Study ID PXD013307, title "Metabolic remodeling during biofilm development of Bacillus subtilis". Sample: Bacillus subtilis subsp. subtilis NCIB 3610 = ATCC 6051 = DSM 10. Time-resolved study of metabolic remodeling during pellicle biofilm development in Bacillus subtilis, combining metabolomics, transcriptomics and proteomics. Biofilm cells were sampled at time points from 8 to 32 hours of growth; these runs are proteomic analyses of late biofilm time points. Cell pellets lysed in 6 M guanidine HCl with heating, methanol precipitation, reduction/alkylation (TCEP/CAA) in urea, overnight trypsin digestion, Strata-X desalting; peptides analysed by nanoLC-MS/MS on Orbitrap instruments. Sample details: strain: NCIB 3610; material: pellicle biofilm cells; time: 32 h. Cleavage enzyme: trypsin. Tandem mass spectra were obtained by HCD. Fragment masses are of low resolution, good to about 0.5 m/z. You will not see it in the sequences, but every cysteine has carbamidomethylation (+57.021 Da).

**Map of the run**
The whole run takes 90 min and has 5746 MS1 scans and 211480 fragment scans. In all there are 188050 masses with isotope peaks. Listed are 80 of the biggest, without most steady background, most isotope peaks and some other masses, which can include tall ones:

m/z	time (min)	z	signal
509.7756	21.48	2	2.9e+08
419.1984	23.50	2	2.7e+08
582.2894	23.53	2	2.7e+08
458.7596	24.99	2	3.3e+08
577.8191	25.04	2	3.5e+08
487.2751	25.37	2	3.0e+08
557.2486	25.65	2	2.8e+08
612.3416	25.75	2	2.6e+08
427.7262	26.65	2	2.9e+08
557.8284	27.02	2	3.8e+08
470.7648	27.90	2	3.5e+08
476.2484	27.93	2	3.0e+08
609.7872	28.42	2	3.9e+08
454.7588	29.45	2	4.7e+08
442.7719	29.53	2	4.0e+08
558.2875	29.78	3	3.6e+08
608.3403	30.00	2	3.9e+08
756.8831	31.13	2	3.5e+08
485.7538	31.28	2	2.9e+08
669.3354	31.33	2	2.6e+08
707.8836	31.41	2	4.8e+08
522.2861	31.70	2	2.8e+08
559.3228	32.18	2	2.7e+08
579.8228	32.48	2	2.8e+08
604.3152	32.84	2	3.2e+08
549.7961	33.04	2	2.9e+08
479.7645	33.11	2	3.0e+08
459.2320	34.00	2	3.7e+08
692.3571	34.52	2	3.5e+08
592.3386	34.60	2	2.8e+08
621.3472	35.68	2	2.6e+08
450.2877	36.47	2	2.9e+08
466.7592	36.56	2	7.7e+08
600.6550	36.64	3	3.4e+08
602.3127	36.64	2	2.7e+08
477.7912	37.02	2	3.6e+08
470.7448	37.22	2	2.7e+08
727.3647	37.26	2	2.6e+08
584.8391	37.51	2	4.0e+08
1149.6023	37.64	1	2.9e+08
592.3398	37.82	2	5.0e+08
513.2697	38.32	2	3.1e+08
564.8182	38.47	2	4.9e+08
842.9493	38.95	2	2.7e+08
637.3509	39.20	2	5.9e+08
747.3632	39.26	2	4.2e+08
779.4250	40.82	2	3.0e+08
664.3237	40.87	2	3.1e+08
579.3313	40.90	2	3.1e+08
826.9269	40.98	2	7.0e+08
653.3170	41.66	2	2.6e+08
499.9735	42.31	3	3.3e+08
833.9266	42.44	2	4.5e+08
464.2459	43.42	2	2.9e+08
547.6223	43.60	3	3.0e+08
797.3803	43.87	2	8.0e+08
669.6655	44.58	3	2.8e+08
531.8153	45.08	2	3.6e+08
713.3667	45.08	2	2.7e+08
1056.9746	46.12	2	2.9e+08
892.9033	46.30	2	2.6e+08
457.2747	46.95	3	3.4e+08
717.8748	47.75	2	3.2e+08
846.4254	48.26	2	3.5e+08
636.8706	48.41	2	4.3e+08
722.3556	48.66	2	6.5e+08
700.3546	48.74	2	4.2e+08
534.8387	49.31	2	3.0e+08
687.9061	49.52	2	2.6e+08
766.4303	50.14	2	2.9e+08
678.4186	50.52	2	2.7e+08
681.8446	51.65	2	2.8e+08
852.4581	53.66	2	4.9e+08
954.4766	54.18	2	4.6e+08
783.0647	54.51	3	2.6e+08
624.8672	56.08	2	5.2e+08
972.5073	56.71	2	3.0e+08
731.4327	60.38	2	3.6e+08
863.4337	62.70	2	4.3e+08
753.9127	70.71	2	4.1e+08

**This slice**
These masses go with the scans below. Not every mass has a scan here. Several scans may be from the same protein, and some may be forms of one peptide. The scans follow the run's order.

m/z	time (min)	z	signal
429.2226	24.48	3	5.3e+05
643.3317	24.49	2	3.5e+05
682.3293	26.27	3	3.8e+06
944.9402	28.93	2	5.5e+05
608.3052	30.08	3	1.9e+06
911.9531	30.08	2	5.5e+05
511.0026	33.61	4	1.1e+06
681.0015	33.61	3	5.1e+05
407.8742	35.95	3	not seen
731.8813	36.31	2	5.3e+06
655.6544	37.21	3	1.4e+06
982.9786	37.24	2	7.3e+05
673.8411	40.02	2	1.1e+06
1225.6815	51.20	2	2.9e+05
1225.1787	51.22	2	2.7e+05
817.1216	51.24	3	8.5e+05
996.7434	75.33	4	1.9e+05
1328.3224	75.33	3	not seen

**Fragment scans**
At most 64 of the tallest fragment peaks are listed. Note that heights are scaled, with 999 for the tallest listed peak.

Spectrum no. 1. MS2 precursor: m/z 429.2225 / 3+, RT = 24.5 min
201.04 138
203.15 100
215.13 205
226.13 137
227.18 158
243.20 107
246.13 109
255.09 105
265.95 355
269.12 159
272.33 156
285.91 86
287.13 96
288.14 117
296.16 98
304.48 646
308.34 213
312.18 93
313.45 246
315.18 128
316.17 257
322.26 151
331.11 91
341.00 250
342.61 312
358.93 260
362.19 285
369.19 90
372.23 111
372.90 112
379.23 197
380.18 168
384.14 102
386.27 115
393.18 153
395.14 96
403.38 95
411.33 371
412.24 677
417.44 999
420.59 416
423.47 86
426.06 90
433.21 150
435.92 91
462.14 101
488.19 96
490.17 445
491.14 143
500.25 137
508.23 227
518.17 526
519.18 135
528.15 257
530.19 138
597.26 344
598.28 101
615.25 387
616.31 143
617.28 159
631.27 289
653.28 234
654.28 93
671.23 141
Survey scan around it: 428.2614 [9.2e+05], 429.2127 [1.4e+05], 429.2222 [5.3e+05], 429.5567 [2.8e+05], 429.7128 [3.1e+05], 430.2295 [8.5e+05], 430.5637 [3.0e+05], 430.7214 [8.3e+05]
Fragment ions: 215.13 is a2, 243.20 is b2, 308.34 is y5++, 417.44 is y3, 508.23 is b4, 518.17 is y4, 519.18 is y4 13C, 615.25 is y5, 616.31 is y5 13C, 671.23 is b5
Sequence: EIHQYPTIER - 0.98
Protein: Polyketide synthase PksJ (pksJ, P40806)

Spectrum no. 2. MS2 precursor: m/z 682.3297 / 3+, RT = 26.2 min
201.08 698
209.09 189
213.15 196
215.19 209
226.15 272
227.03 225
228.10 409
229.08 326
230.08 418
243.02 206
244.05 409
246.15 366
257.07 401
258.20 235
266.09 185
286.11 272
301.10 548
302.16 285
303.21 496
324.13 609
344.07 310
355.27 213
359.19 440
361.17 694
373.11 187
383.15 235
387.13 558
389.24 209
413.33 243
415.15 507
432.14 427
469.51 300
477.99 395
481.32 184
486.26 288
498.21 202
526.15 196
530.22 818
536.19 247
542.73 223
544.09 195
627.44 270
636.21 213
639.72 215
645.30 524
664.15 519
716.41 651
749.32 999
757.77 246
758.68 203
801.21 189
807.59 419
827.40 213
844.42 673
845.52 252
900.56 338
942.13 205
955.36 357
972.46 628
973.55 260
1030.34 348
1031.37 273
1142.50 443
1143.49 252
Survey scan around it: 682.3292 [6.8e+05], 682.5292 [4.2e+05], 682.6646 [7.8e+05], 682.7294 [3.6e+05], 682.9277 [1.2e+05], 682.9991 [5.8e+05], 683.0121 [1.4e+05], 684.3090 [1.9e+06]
Fragment ions: 228.10 is b2-H2O, 246.15 is b2, 266.09 is b5++ or y4++, 286.11 is y2-NH3, 303.21 is y2, 344.07 is b3-NH3, 361.17 is b3, 415.15 is b4-NH3, 432.14 is b4, 530.22 is y4, 627.44 is y11-H2O++ or y5-H2O, 636.21 is y11++, 645.30 is y5, 716.41 is y6, 757.77 is y13++, 807.59 is y14++, 827.40 is y7-NH3, 844.42 is y7, 845.52 is y7 13C, 900.56 is y16++, 972.46 is y8, 973.55 is y8 13C, 1142.50 is y10, 1143.49 is y10 13C
Sequence: MNDAVQDEGIQQADQVKR - 0.99
Protein: Polyketide synthase PksJ (pksJ, P40806)

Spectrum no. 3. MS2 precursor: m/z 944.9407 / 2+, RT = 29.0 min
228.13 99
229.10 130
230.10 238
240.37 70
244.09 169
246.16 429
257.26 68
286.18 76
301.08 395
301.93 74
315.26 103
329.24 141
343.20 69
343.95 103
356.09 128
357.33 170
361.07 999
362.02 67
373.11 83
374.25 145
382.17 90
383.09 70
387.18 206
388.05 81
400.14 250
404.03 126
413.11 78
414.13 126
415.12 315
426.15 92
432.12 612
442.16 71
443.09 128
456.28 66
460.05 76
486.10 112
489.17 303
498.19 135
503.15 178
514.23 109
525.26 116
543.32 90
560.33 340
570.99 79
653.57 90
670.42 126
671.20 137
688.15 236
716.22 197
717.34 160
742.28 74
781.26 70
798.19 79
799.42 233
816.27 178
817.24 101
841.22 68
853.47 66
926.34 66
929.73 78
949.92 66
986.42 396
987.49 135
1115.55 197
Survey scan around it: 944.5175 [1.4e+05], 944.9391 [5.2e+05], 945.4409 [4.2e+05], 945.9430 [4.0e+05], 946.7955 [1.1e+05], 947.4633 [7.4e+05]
Against scan 2, the neutral mass is about 156.10 Da lighter. Recurring here: that scan's b3 and b4. Shifted by that mass: that scan's y4 to 374.25 (y3 here), y5 to 489.17 (y4 here), y6 to 560.33 (y5 here), y7 to 688.15 (y6 here), y8 to 816.27 (y7 here).
Fragment ions: 228.13 is b2-H2O or y2-H2O, 229.10 is b2-NH3 or y2-NH3, 246.16 is y2, 343.20 is b3-H2O, 343.95 is b3-NH3, 356.09 is y3-H2O, 361.07 is b3, 362.02 is b3 13C, 374.25 is y3, 404.03 is a4, 414.13 is b4-H2O, 415.12 is b4-NH3, 432.12 is b4, 456.28 is y8-H2O++, 489.17 is y4, 503.15 is a5, 514.23 is b5-NH3, 543.32 is y5-NH3, 560.33 is y5, 688.15 is y6, 799.42 is y7-NH3, 816.27 is y7, 817.24 is y7 13C, 986.42 is y9, 987.49 is y9 13C, 1115.55 is y10
Sequence: MNDAVQDEGIQQADQVK - 0.99
Protein: Polyketide synthase PksJ (pksJ, P40806)

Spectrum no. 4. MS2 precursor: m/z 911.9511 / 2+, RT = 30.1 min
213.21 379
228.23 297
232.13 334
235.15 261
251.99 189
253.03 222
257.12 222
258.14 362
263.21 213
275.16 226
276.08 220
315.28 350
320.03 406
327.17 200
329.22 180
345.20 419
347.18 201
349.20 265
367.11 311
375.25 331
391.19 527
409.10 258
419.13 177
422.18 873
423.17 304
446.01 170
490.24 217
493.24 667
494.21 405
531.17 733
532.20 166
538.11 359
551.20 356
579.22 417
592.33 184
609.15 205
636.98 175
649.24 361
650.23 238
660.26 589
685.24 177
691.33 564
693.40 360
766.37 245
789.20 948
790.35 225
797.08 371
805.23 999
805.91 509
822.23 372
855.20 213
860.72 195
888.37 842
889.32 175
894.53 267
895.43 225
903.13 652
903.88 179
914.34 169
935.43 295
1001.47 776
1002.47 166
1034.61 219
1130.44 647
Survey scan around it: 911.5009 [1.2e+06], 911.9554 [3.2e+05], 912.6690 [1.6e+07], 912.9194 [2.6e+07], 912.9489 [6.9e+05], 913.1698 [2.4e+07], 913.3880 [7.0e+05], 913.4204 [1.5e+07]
Fragment ions: 213.21 is b2, 232.13 is y2, 327.17 is b3, 345.20 is y3, 531.17 is y5, 532.20 is y5 13C, 579.22 is b5, 660.26 is y6, 691.33 is y12++, 693.40 is b6, 789.20 is y7, 790.35 is y7 13C, 805.91 is y14++, 822.23 is b7, 888.37 is y8, 889.32 is y8 13C, 903.13 is prec-H2O++, 935.43 is b8, 1001.47 is y9, 1002.47 is y9 13C, 1034.61 is b9, 1130.44 is y10
Sequence: IVNDHNELVEEGEIGR - 0.99
Protein: Polyketide synthase PksJ (pksJ, P40806)

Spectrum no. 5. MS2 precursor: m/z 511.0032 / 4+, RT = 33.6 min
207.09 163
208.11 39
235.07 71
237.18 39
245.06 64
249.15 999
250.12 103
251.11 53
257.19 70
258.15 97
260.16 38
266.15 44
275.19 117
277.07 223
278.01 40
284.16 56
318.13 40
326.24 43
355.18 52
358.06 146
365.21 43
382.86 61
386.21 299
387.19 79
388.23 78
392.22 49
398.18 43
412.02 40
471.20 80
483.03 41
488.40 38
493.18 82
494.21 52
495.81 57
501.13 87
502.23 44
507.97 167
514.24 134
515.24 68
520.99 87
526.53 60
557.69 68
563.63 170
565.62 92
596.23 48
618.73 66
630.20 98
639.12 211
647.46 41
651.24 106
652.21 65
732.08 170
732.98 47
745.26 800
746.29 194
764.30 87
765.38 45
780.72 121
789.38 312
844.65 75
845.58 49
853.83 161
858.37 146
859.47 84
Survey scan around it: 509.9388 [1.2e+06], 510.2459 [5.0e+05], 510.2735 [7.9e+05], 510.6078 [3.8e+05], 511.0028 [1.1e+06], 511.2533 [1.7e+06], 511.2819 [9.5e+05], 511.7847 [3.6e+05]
Fragment ions: 318.13 is b3-H2O, 386.21 is y3, 387.19 is y3 13C, 507.97 is y8++, 514.24 is y4, 565.62 is y9++, 639.12 is b11++ or y10++, 651.24 is y5, 732.08 is y12++, 764.30 is y6 or b13++, 789.38 is y13++, 853.83 is y14++
Sequence: TSFENGEFDHLLHKPNR - 0.99
Protein: Polyketide synthase PksJ (pksJ, P40806)

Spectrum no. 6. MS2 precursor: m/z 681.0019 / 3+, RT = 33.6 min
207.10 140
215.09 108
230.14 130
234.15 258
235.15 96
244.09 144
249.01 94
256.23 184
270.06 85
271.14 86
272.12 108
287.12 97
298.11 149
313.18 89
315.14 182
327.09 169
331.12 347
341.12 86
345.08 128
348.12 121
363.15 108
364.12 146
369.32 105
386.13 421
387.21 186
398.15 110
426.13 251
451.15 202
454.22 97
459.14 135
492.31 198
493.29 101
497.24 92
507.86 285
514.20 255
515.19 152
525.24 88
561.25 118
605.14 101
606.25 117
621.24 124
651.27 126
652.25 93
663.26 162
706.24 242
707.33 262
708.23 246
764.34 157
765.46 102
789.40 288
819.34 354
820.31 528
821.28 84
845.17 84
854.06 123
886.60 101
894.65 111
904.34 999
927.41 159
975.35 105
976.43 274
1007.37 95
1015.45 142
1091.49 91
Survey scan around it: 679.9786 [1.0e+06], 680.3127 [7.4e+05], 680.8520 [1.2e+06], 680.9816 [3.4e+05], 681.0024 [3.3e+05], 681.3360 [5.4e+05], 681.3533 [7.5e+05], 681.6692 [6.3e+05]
Same neutral mass as scan 5, in a different charge state and at about the same time. Shared peaks include scan 5's y3, y4, y5 and y8++.
Fragment ions: 386.13 is y3, 497.24 is y4-NH3, 507.86 is y8++, 514.20 is y4, 651.27 is y5, 764.34 is y6 or b13++, 819.34 is b14-H2O++
Sequence: TSFENGEFDHLLHKPNR - 0.99
Protein: Polyketide synthase PksJ (pksJ, P40806)

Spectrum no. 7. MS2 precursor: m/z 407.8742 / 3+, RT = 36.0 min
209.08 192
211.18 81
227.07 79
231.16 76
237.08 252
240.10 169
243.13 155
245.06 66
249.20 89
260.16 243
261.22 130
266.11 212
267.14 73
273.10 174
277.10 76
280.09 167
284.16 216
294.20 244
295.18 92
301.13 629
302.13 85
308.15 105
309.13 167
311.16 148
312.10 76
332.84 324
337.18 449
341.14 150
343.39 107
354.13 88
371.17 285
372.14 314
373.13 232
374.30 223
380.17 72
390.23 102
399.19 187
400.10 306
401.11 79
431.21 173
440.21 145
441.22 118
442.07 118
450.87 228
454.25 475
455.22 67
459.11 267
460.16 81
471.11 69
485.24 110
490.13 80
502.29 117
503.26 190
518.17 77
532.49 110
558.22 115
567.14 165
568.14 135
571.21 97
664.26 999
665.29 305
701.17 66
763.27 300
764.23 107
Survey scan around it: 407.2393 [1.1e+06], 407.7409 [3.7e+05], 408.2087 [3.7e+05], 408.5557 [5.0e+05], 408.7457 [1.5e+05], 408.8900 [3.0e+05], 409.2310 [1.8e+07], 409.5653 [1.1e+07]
Fragment ions: 277.10 is y2-NH3, 294.20 is y2, 301.13 is y7+++, 332.84 is y5++, 450.87 is y7++, 454.25 is y3, 455.22 is y3 13C, 459.11 is b4, 460.16 is b4 13C, 532.49 is y8++, 558.22 is b5, 567.14 is y4, 664.26 is y5, 665.29 is y5 13C, 763.27 is y6, 764.23 is y6 13C
Sequence: SAYHVPLCFK - 0.99
Protein: Polyketide synthase PksJ (pksJ, P40806)

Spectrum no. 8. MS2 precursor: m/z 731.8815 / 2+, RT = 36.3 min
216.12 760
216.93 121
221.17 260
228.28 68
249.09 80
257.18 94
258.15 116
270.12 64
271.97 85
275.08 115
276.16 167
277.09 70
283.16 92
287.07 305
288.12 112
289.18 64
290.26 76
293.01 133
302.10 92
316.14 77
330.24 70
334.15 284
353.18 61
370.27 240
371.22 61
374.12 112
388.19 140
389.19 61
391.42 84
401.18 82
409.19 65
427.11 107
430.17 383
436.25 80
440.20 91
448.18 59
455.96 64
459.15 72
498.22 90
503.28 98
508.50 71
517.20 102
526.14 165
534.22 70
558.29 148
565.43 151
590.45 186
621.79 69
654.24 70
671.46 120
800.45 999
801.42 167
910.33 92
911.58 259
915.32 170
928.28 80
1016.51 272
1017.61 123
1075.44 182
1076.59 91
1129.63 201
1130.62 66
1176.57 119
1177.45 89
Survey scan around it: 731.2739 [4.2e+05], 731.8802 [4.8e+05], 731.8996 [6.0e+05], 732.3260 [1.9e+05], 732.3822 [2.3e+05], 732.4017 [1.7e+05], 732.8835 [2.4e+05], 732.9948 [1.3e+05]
Fragment ions: 216.12 is b2, 257.18 is y2-H2O, 258.15 is y2-NH3, 270.12 is b3-NH3, 275.08 is y2, 287.07 is b3, 374.12 is y3, 388.19 is b4, 503.28 is y4, 517.20 is b5-H2O, 590.45 is y5, 800.45 is y7, 801.42 is y7 13C, 1075.44 is y9, 1076.59 is y9 13C, 1176.57 is y10, 1177.45 is y10 13C
Sequence: SQATFQPLSEVQK - 0.99
Protein: Polyketide synthase PksJ (pksJ, P40806)

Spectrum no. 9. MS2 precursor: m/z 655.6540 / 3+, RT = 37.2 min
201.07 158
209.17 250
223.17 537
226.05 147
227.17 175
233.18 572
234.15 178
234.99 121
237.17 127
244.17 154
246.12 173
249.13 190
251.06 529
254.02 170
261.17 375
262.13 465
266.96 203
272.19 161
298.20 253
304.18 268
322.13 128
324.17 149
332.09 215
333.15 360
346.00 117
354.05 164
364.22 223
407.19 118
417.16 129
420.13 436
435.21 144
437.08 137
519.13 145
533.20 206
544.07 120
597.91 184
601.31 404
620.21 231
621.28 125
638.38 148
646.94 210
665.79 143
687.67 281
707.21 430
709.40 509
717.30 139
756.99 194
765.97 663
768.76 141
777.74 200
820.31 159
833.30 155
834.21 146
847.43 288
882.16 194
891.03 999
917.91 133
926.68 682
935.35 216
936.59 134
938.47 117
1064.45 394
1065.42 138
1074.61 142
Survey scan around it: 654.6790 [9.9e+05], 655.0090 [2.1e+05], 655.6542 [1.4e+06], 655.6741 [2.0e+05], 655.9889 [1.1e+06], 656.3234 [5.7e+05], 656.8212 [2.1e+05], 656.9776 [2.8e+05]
Fragment ions: 262.13 is y2, 272.19 is b3, 333.15 is y3, 407.19 is a4, 417.16 is b4-H2O, 420.13 is y4, 435.21 is b4, 533.20 is y5, 601.31 is y11++, 620.21 is y6, 621.28 is y6 13C, 665.79 is y12++, 707.21 is y7, 709.40 is y13++, 717.30 is b13++, 765.97 is y14++, 820.31 is y8, 847.43 is y15++, 891.03 is y16++, 926.68 is y17++, 935.35 is y9, 1064.45 is y10, 1065.42 is y10 13C
Sequence: LASYLSEHEDLSSLSADK - 0.99
Protein: Polyketide synthase PksJ (pksJ, P40806)

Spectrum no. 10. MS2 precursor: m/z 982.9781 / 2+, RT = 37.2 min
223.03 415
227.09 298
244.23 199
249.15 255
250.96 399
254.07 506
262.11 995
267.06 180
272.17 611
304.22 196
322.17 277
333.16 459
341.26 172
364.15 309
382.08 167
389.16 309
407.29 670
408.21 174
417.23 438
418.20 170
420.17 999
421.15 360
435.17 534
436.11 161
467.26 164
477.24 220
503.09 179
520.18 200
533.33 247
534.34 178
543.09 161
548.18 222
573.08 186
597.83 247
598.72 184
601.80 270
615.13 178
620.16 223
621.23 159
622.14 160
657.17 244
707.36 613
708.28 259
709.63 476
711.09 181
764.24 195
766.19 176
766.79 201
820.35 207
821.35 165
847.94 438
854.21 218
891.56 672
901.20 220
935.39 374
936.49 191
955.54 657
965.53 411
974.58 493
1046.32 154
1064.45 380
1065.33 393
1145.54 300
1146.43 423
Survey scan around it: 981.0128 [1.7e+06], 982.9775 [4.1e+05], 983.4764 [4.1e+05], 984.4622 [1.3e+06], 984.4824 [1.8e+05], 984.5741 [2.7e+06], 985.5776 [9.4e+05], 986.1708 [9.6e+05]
The same neutral mass as scan 9, at another charge and at about the same time. The peaks in common include scan 9's y4, y5, y6, y7, y8, y9, y10 and y13++.
Fragment ions: 244.23 is a3, 254.07 is b3-H2O, 262.11 is y2, 272.17 is b3, 333.16 is y3, 417.23 is b4-H2O, 418.20 is b4-H2O 13C, 420.17 is y4, 421.15 is y4 13C, 435.17 is b4, 436.11 is b4 13C, 533.33 is y5, 548.18 is b5, 620.16 is y6, 707.36 is y7, 708.28 is y7 13C, 709.63 is y13++, 764.24 is b7, 820.35 is y8, 935.39 is y9, 936.49 is y9 13C, 1064.45 is y10, 1145.54 is b10
Sequence: LASYLSEHEDLSSLSADK - 0.99
Protein: Polyketide synthase PksJ (pksJ, P40806)

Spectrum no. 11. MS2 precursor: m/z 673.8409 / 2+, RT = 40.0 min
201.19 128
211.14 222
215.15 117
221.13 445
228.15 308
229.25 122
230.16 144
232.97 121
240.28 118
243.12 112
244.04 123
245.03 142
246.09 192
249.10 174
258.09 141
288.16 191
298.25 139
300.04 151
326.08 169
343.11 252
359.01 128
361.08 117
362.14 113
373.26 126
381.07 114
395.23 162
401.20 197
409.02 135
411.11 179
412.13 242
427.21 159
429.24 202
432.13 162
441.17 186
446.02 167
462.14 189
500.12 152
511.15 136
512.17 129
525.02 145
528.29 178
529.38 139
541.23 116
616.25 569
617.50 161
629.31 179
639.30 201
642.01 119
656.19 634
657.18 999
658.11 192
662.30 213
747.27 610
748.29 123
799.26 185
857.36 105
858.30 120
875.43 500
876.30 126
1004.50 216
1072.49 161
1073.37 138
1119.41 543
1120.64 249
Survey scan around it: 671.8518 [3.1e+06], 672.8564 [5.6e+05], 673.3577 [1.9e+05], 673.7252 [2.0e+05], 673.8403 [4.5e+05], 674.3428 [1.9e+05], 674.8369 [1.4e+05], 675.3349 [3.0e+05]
Fragment ions: 211.14 is b2-NH3, 228.15 is b2, 288.16 is y2, 326.08 is b3-NH3, 343.11 is b3, 401.20 is y3, 616.25 is y5, 747.27 is y6, 748.29 is y6 13C, 875.43 is y7, 876.30 is y7 13C, 1004.50 is y8, 1119.41 is y9
Sequence: LNDEQMSQLLR - 0.99
Protein: Polyketide synthase PksJ (pksJ, P40806)

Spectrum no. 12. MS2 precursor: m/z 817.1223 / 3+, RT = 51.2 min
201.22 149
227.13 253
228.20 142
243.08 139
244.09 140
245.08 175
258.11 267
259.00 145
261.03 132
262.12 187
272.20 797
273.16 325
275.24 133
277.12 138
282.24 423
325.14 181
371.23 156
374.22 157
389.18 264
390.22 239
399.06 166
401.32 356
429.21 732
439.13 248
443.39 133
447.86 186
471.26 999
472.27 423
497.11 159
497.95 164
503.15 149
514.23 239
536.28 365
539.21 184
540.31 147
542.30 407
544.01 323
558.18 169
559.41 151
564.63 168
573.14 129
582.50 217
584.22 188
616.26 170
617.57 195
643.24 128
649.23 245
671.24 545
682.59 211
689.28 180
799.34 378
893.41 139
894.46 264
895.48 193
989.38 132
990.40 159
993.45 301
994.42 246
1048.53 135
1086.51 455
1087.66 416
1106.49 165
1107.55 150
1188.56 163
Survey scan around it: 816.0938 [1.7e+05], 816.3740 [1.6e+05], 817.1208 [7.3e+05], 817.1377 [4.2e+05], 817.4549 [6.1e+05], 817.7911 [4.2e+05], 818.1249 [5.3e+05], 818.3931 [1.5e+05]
Fragment ions: 258.11 is y2-NH3, 275.24 is y2, 374.22 is y3, 447.86 is b8++, 471.26 is y4, 472.27 is y4 13C, 544.01 is y9++, 582.50 is b11++, 584.22 is y5, 682.59 is b13++, 894.46 is b8, 895.48 is b8 13C, 989.38 is y8, 990.40 is b18++, 993.45 is b9, 1086.51 is y9, 1106.49 is b10
Sequence: NIQSHVSQVIGVTPEYLLPVQK - 0.99
Protein: Polyketide synthase PksJ (pksJ, P40806)

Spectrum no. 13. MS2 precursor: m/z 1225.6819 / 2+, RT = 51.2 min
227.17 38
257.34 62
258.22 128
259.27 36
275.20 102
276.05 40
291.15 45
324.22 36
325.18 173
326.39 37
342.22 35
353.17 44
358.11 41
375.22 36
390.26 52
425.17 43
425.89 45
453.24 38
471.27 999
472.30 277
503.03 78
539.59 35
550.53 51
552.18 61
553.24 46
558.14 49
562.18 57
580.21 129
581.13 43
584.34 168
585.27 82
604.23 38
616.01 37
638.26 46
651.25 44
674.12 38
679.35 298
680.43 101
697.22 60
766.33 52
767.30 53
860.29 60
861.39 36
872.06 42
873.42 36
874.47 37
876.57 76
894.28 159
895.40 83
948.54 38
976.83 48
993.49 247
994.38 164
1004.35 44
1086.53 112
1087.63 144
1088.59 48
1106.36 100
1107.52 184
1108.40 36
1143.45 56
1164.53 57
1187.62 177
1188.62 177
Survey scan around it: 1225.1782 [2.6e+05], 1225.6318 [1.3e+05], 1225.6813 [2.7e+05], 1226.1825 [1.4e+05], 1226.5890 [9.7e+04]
Fragment ions: 275.20 is y2, 425.17 is b4-H2O, 453.24 is y4-H2O, 471.27 is y4, 472.30 is y4 13C, 552.18 is a5, 562.18 is b5-H2O, 580.21 is b5, 581.13 is b5 13C, 584.34 is y5, 585.27 is y5 13C, 651.25 is a6, 679.35 is b6, 766.33 is b7, 894.28 is b8, 895.40 is b8 13C, 993.49 is b9, 994.38 is b9 13C, 1086.53 is y9, 1106.36 is b10, 1187.62 is y10
Sequence: NIQSHVSQVIGVTPEYLLPVQK with an M+1 precursor - 0.98
Protein: Polyketide synthase PksJ (pksJ, P40806)

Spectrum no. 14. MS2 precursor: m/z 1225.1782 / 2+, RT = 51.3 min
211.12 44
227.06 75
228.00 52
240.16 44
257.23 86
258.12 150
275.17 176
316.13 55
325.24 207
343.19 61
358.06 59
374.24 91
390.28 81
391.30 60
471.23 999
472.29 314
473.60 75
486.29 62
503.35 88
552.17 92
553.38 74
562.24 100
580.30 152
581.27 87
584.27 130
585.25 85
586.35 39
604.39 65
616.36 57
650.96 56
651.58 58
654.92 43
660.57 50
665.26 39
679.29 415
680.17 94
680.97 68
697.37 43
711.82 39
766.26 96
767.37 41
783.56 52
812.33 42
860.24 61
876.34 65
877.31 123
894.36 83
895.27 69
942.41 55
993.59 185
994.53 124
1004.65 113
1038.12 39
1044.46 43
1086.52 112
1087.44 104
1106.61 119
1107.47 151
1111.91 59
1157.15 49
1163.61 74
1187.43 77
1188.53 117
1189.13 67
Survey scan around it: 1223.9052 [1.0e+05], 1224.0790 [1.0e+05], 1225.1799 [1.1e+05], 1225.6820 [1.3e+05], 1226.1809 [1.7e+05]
Same neutral mass as scan 12, at another charge and at about the same time. The peaks in common include scan 12's b8, b9, b10, y2, y3, y4, y5 and y9.
Fragment ions: 211.12 is b2-NH3, 257.23 is y2-H2O, 258.12 is y2-NH3, 275.17 is y2, 374.24 is y3, 471.23 is y4, 472.29 is y4 13C, 552.17 is a5, 562.24 is b5-H2O, 580.30 is b5, 584.27 is y5, 679.29 is b6, 680.17 is b6 13C, 697.37 is y6, 766.26 is b7, 767.37 is b7 13C, 876.34 is b8-H2O, 877.31 is b8-NH3, 894.36 is b8, 993.59 is b9, 994.53 is b9 13C, 1086.52 is y9, 1106.61 is b10, 1163.61 is b11
Sequence: NIQSHVSQVIGVTPEYLLPVQK - 0.99
Protein: Polyketide synthase PksJ (pksJ, P40806)

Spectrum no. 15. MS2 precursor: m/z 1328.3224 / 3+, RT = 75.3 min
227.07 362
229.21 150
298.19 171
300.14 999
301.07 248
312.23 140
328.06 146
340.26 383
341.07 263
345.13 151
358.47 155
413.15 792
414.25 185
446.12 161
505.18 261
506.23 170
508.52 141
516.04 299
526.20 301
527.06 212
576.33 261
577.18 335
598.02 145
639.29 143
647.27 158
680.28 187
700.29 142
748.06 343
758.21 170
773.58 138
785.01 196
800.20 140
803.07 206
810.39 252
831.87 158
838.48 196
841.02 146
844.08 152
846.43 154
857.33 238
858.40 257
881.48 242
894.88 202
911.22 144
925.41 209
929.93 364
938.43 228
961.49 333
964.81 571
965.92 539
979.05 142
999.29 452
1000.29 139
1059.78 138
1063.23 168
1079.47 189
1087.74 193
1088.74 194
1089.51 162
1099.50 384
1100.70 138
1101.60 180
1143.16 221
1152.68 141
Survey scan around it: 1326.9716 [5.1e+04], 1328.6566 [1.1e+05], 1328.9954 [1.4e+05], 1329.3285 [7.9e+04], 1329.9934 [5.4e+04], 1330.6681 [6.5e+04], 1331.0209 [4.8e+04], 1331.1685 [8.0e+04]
Fragment ions: 300.14 is b3, 345.13 is y3, 413.15 is b4, 414.25 is b4 13C, 505.18 is y4, 526.20 is b5, 576.33 is y5, 647.27 is y6, 680.28 is b7-NH3, 748.06 is y7, 773.58 is b14++, 810.39 is b8, 841.02 is y15++, 911.22 is y8, 1087.74 is b20++ or b10, 1099.50 is y10, 1100.70 is y10 13C, 1143.16 is b21-H2O++
Sequence: DAIIINGINYYSHAIESAVEELPEIETSYTAACAVR - 0.90
Protein: Polyketide synthase PksJ (pksJ, P40806)

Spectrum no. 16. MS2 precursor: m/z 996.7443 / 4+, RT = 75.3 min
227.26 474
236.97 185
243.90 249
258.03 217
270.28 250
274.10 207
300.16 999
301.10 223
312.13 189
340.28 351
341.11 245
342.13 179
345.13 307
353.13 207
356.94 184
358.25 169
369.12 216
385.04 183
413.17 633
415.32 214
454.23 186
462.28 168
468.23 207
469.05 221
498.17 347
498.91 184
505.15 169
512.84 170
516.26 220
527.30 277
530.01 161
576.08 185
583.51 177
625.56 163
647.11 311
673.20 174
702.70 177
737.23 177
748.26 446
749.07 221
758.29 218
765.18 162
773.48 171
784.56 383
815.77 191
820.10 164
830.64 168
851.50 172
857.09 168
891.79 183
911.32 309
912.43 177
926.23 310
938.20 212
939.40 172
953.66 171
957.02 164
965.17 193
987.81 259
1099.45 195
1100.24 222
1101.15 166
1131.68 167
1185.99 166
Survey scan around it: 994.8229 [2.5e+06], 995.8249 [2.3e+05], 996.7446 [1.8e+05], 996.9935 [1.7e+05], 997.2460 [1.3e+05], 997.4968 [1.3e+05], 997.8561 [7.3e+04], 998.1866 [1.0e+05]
Fragment ions: 274.10 is y2, 300.16 is b3, 345.13 is y3, 413.17 is b4, 505.15 is y4, 576.08 is y5, 647.11 is y6, 748.26 is y7, 749.07 is y7 13C, 773.48 is b14++, 784.56 is y14++, 911.32 is y8, 912.43 is y8 13C, 1099.45 is y10
Sequence: DAIIINGINYYSHAIESAVEELPEIETSYTAACAVR with an M+1 precursor - 0.80; else DAIIIN(deam)GINYYSHAIESAVEELPEIETSYTAACAVR - 0.05
Either deamidation, or the instrument picked a heavier isotope.
Protein: Polyketide synthase PksJ (pksJ, P40806)

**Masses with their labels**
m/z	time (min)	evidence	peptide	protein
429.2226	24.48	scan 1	EIHQYPTIER	pksJ
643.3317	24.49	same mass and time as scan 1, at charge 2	EIHQYPTIER	pksJ
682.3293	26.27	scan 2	MNDAVQDEGIQQADQVKR	pksJ
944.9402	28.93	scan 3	MNDAVQDEGIQQADQVK	pksJ
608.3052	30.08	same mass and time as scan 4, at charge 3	IVNDHNELVEEGEIGR	pksJ
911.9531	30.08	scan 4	IVNDHNELVEEGEIGR	pksJ
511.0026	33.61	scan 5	TSFENGEFDHLLHKPNR	pksJ
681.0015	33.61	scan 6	TSFENGEFDHLLHKPNR	pksJ
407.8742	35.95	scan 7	SAYHVPLCFK	pksJ
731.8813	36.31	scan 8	SQATFQPLSEVQK	pksJ
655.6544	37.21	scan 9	LASYLSEHEDLSSLSADK	pksJ
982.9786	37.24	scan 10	LASYLSEHEDLSSLSADK	pksJ
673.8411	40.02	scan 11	LNDEQMSQLLR	pksJ
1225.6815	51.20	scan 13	NIQSHVSQVIGVTPEYLLPVQK with an M+1 precursor	pksJ
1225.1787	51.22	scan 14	NIQSHVSQVIGVTPEYLLPVQK	pksJ
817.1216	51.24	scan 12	NIQSHVSQVIGVTPEYLLPVQK	pksJ
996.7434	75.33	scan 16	DAIIINGINYYSHAIESAVEELPEIETSYTAACAVR with an M+1 precursor (uncertain)	pksJ
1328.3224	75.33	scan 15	DAIIINGINYYSHAIESAVEELPEIETSYTAACAVR	pksJ

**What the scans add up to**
- Scans 1, 2, 3, 4, 5, 6, 7, 8, 9, 10, 11, 12, 13, 14, 15 and 16: 11 peptides of Polyketide synthase PksJ (pksJ, P40806). These scans cover residues 387-402, 452-487, 506-538, 556-590, 649-676, 689-701 and 714-723 of its 5043 residues.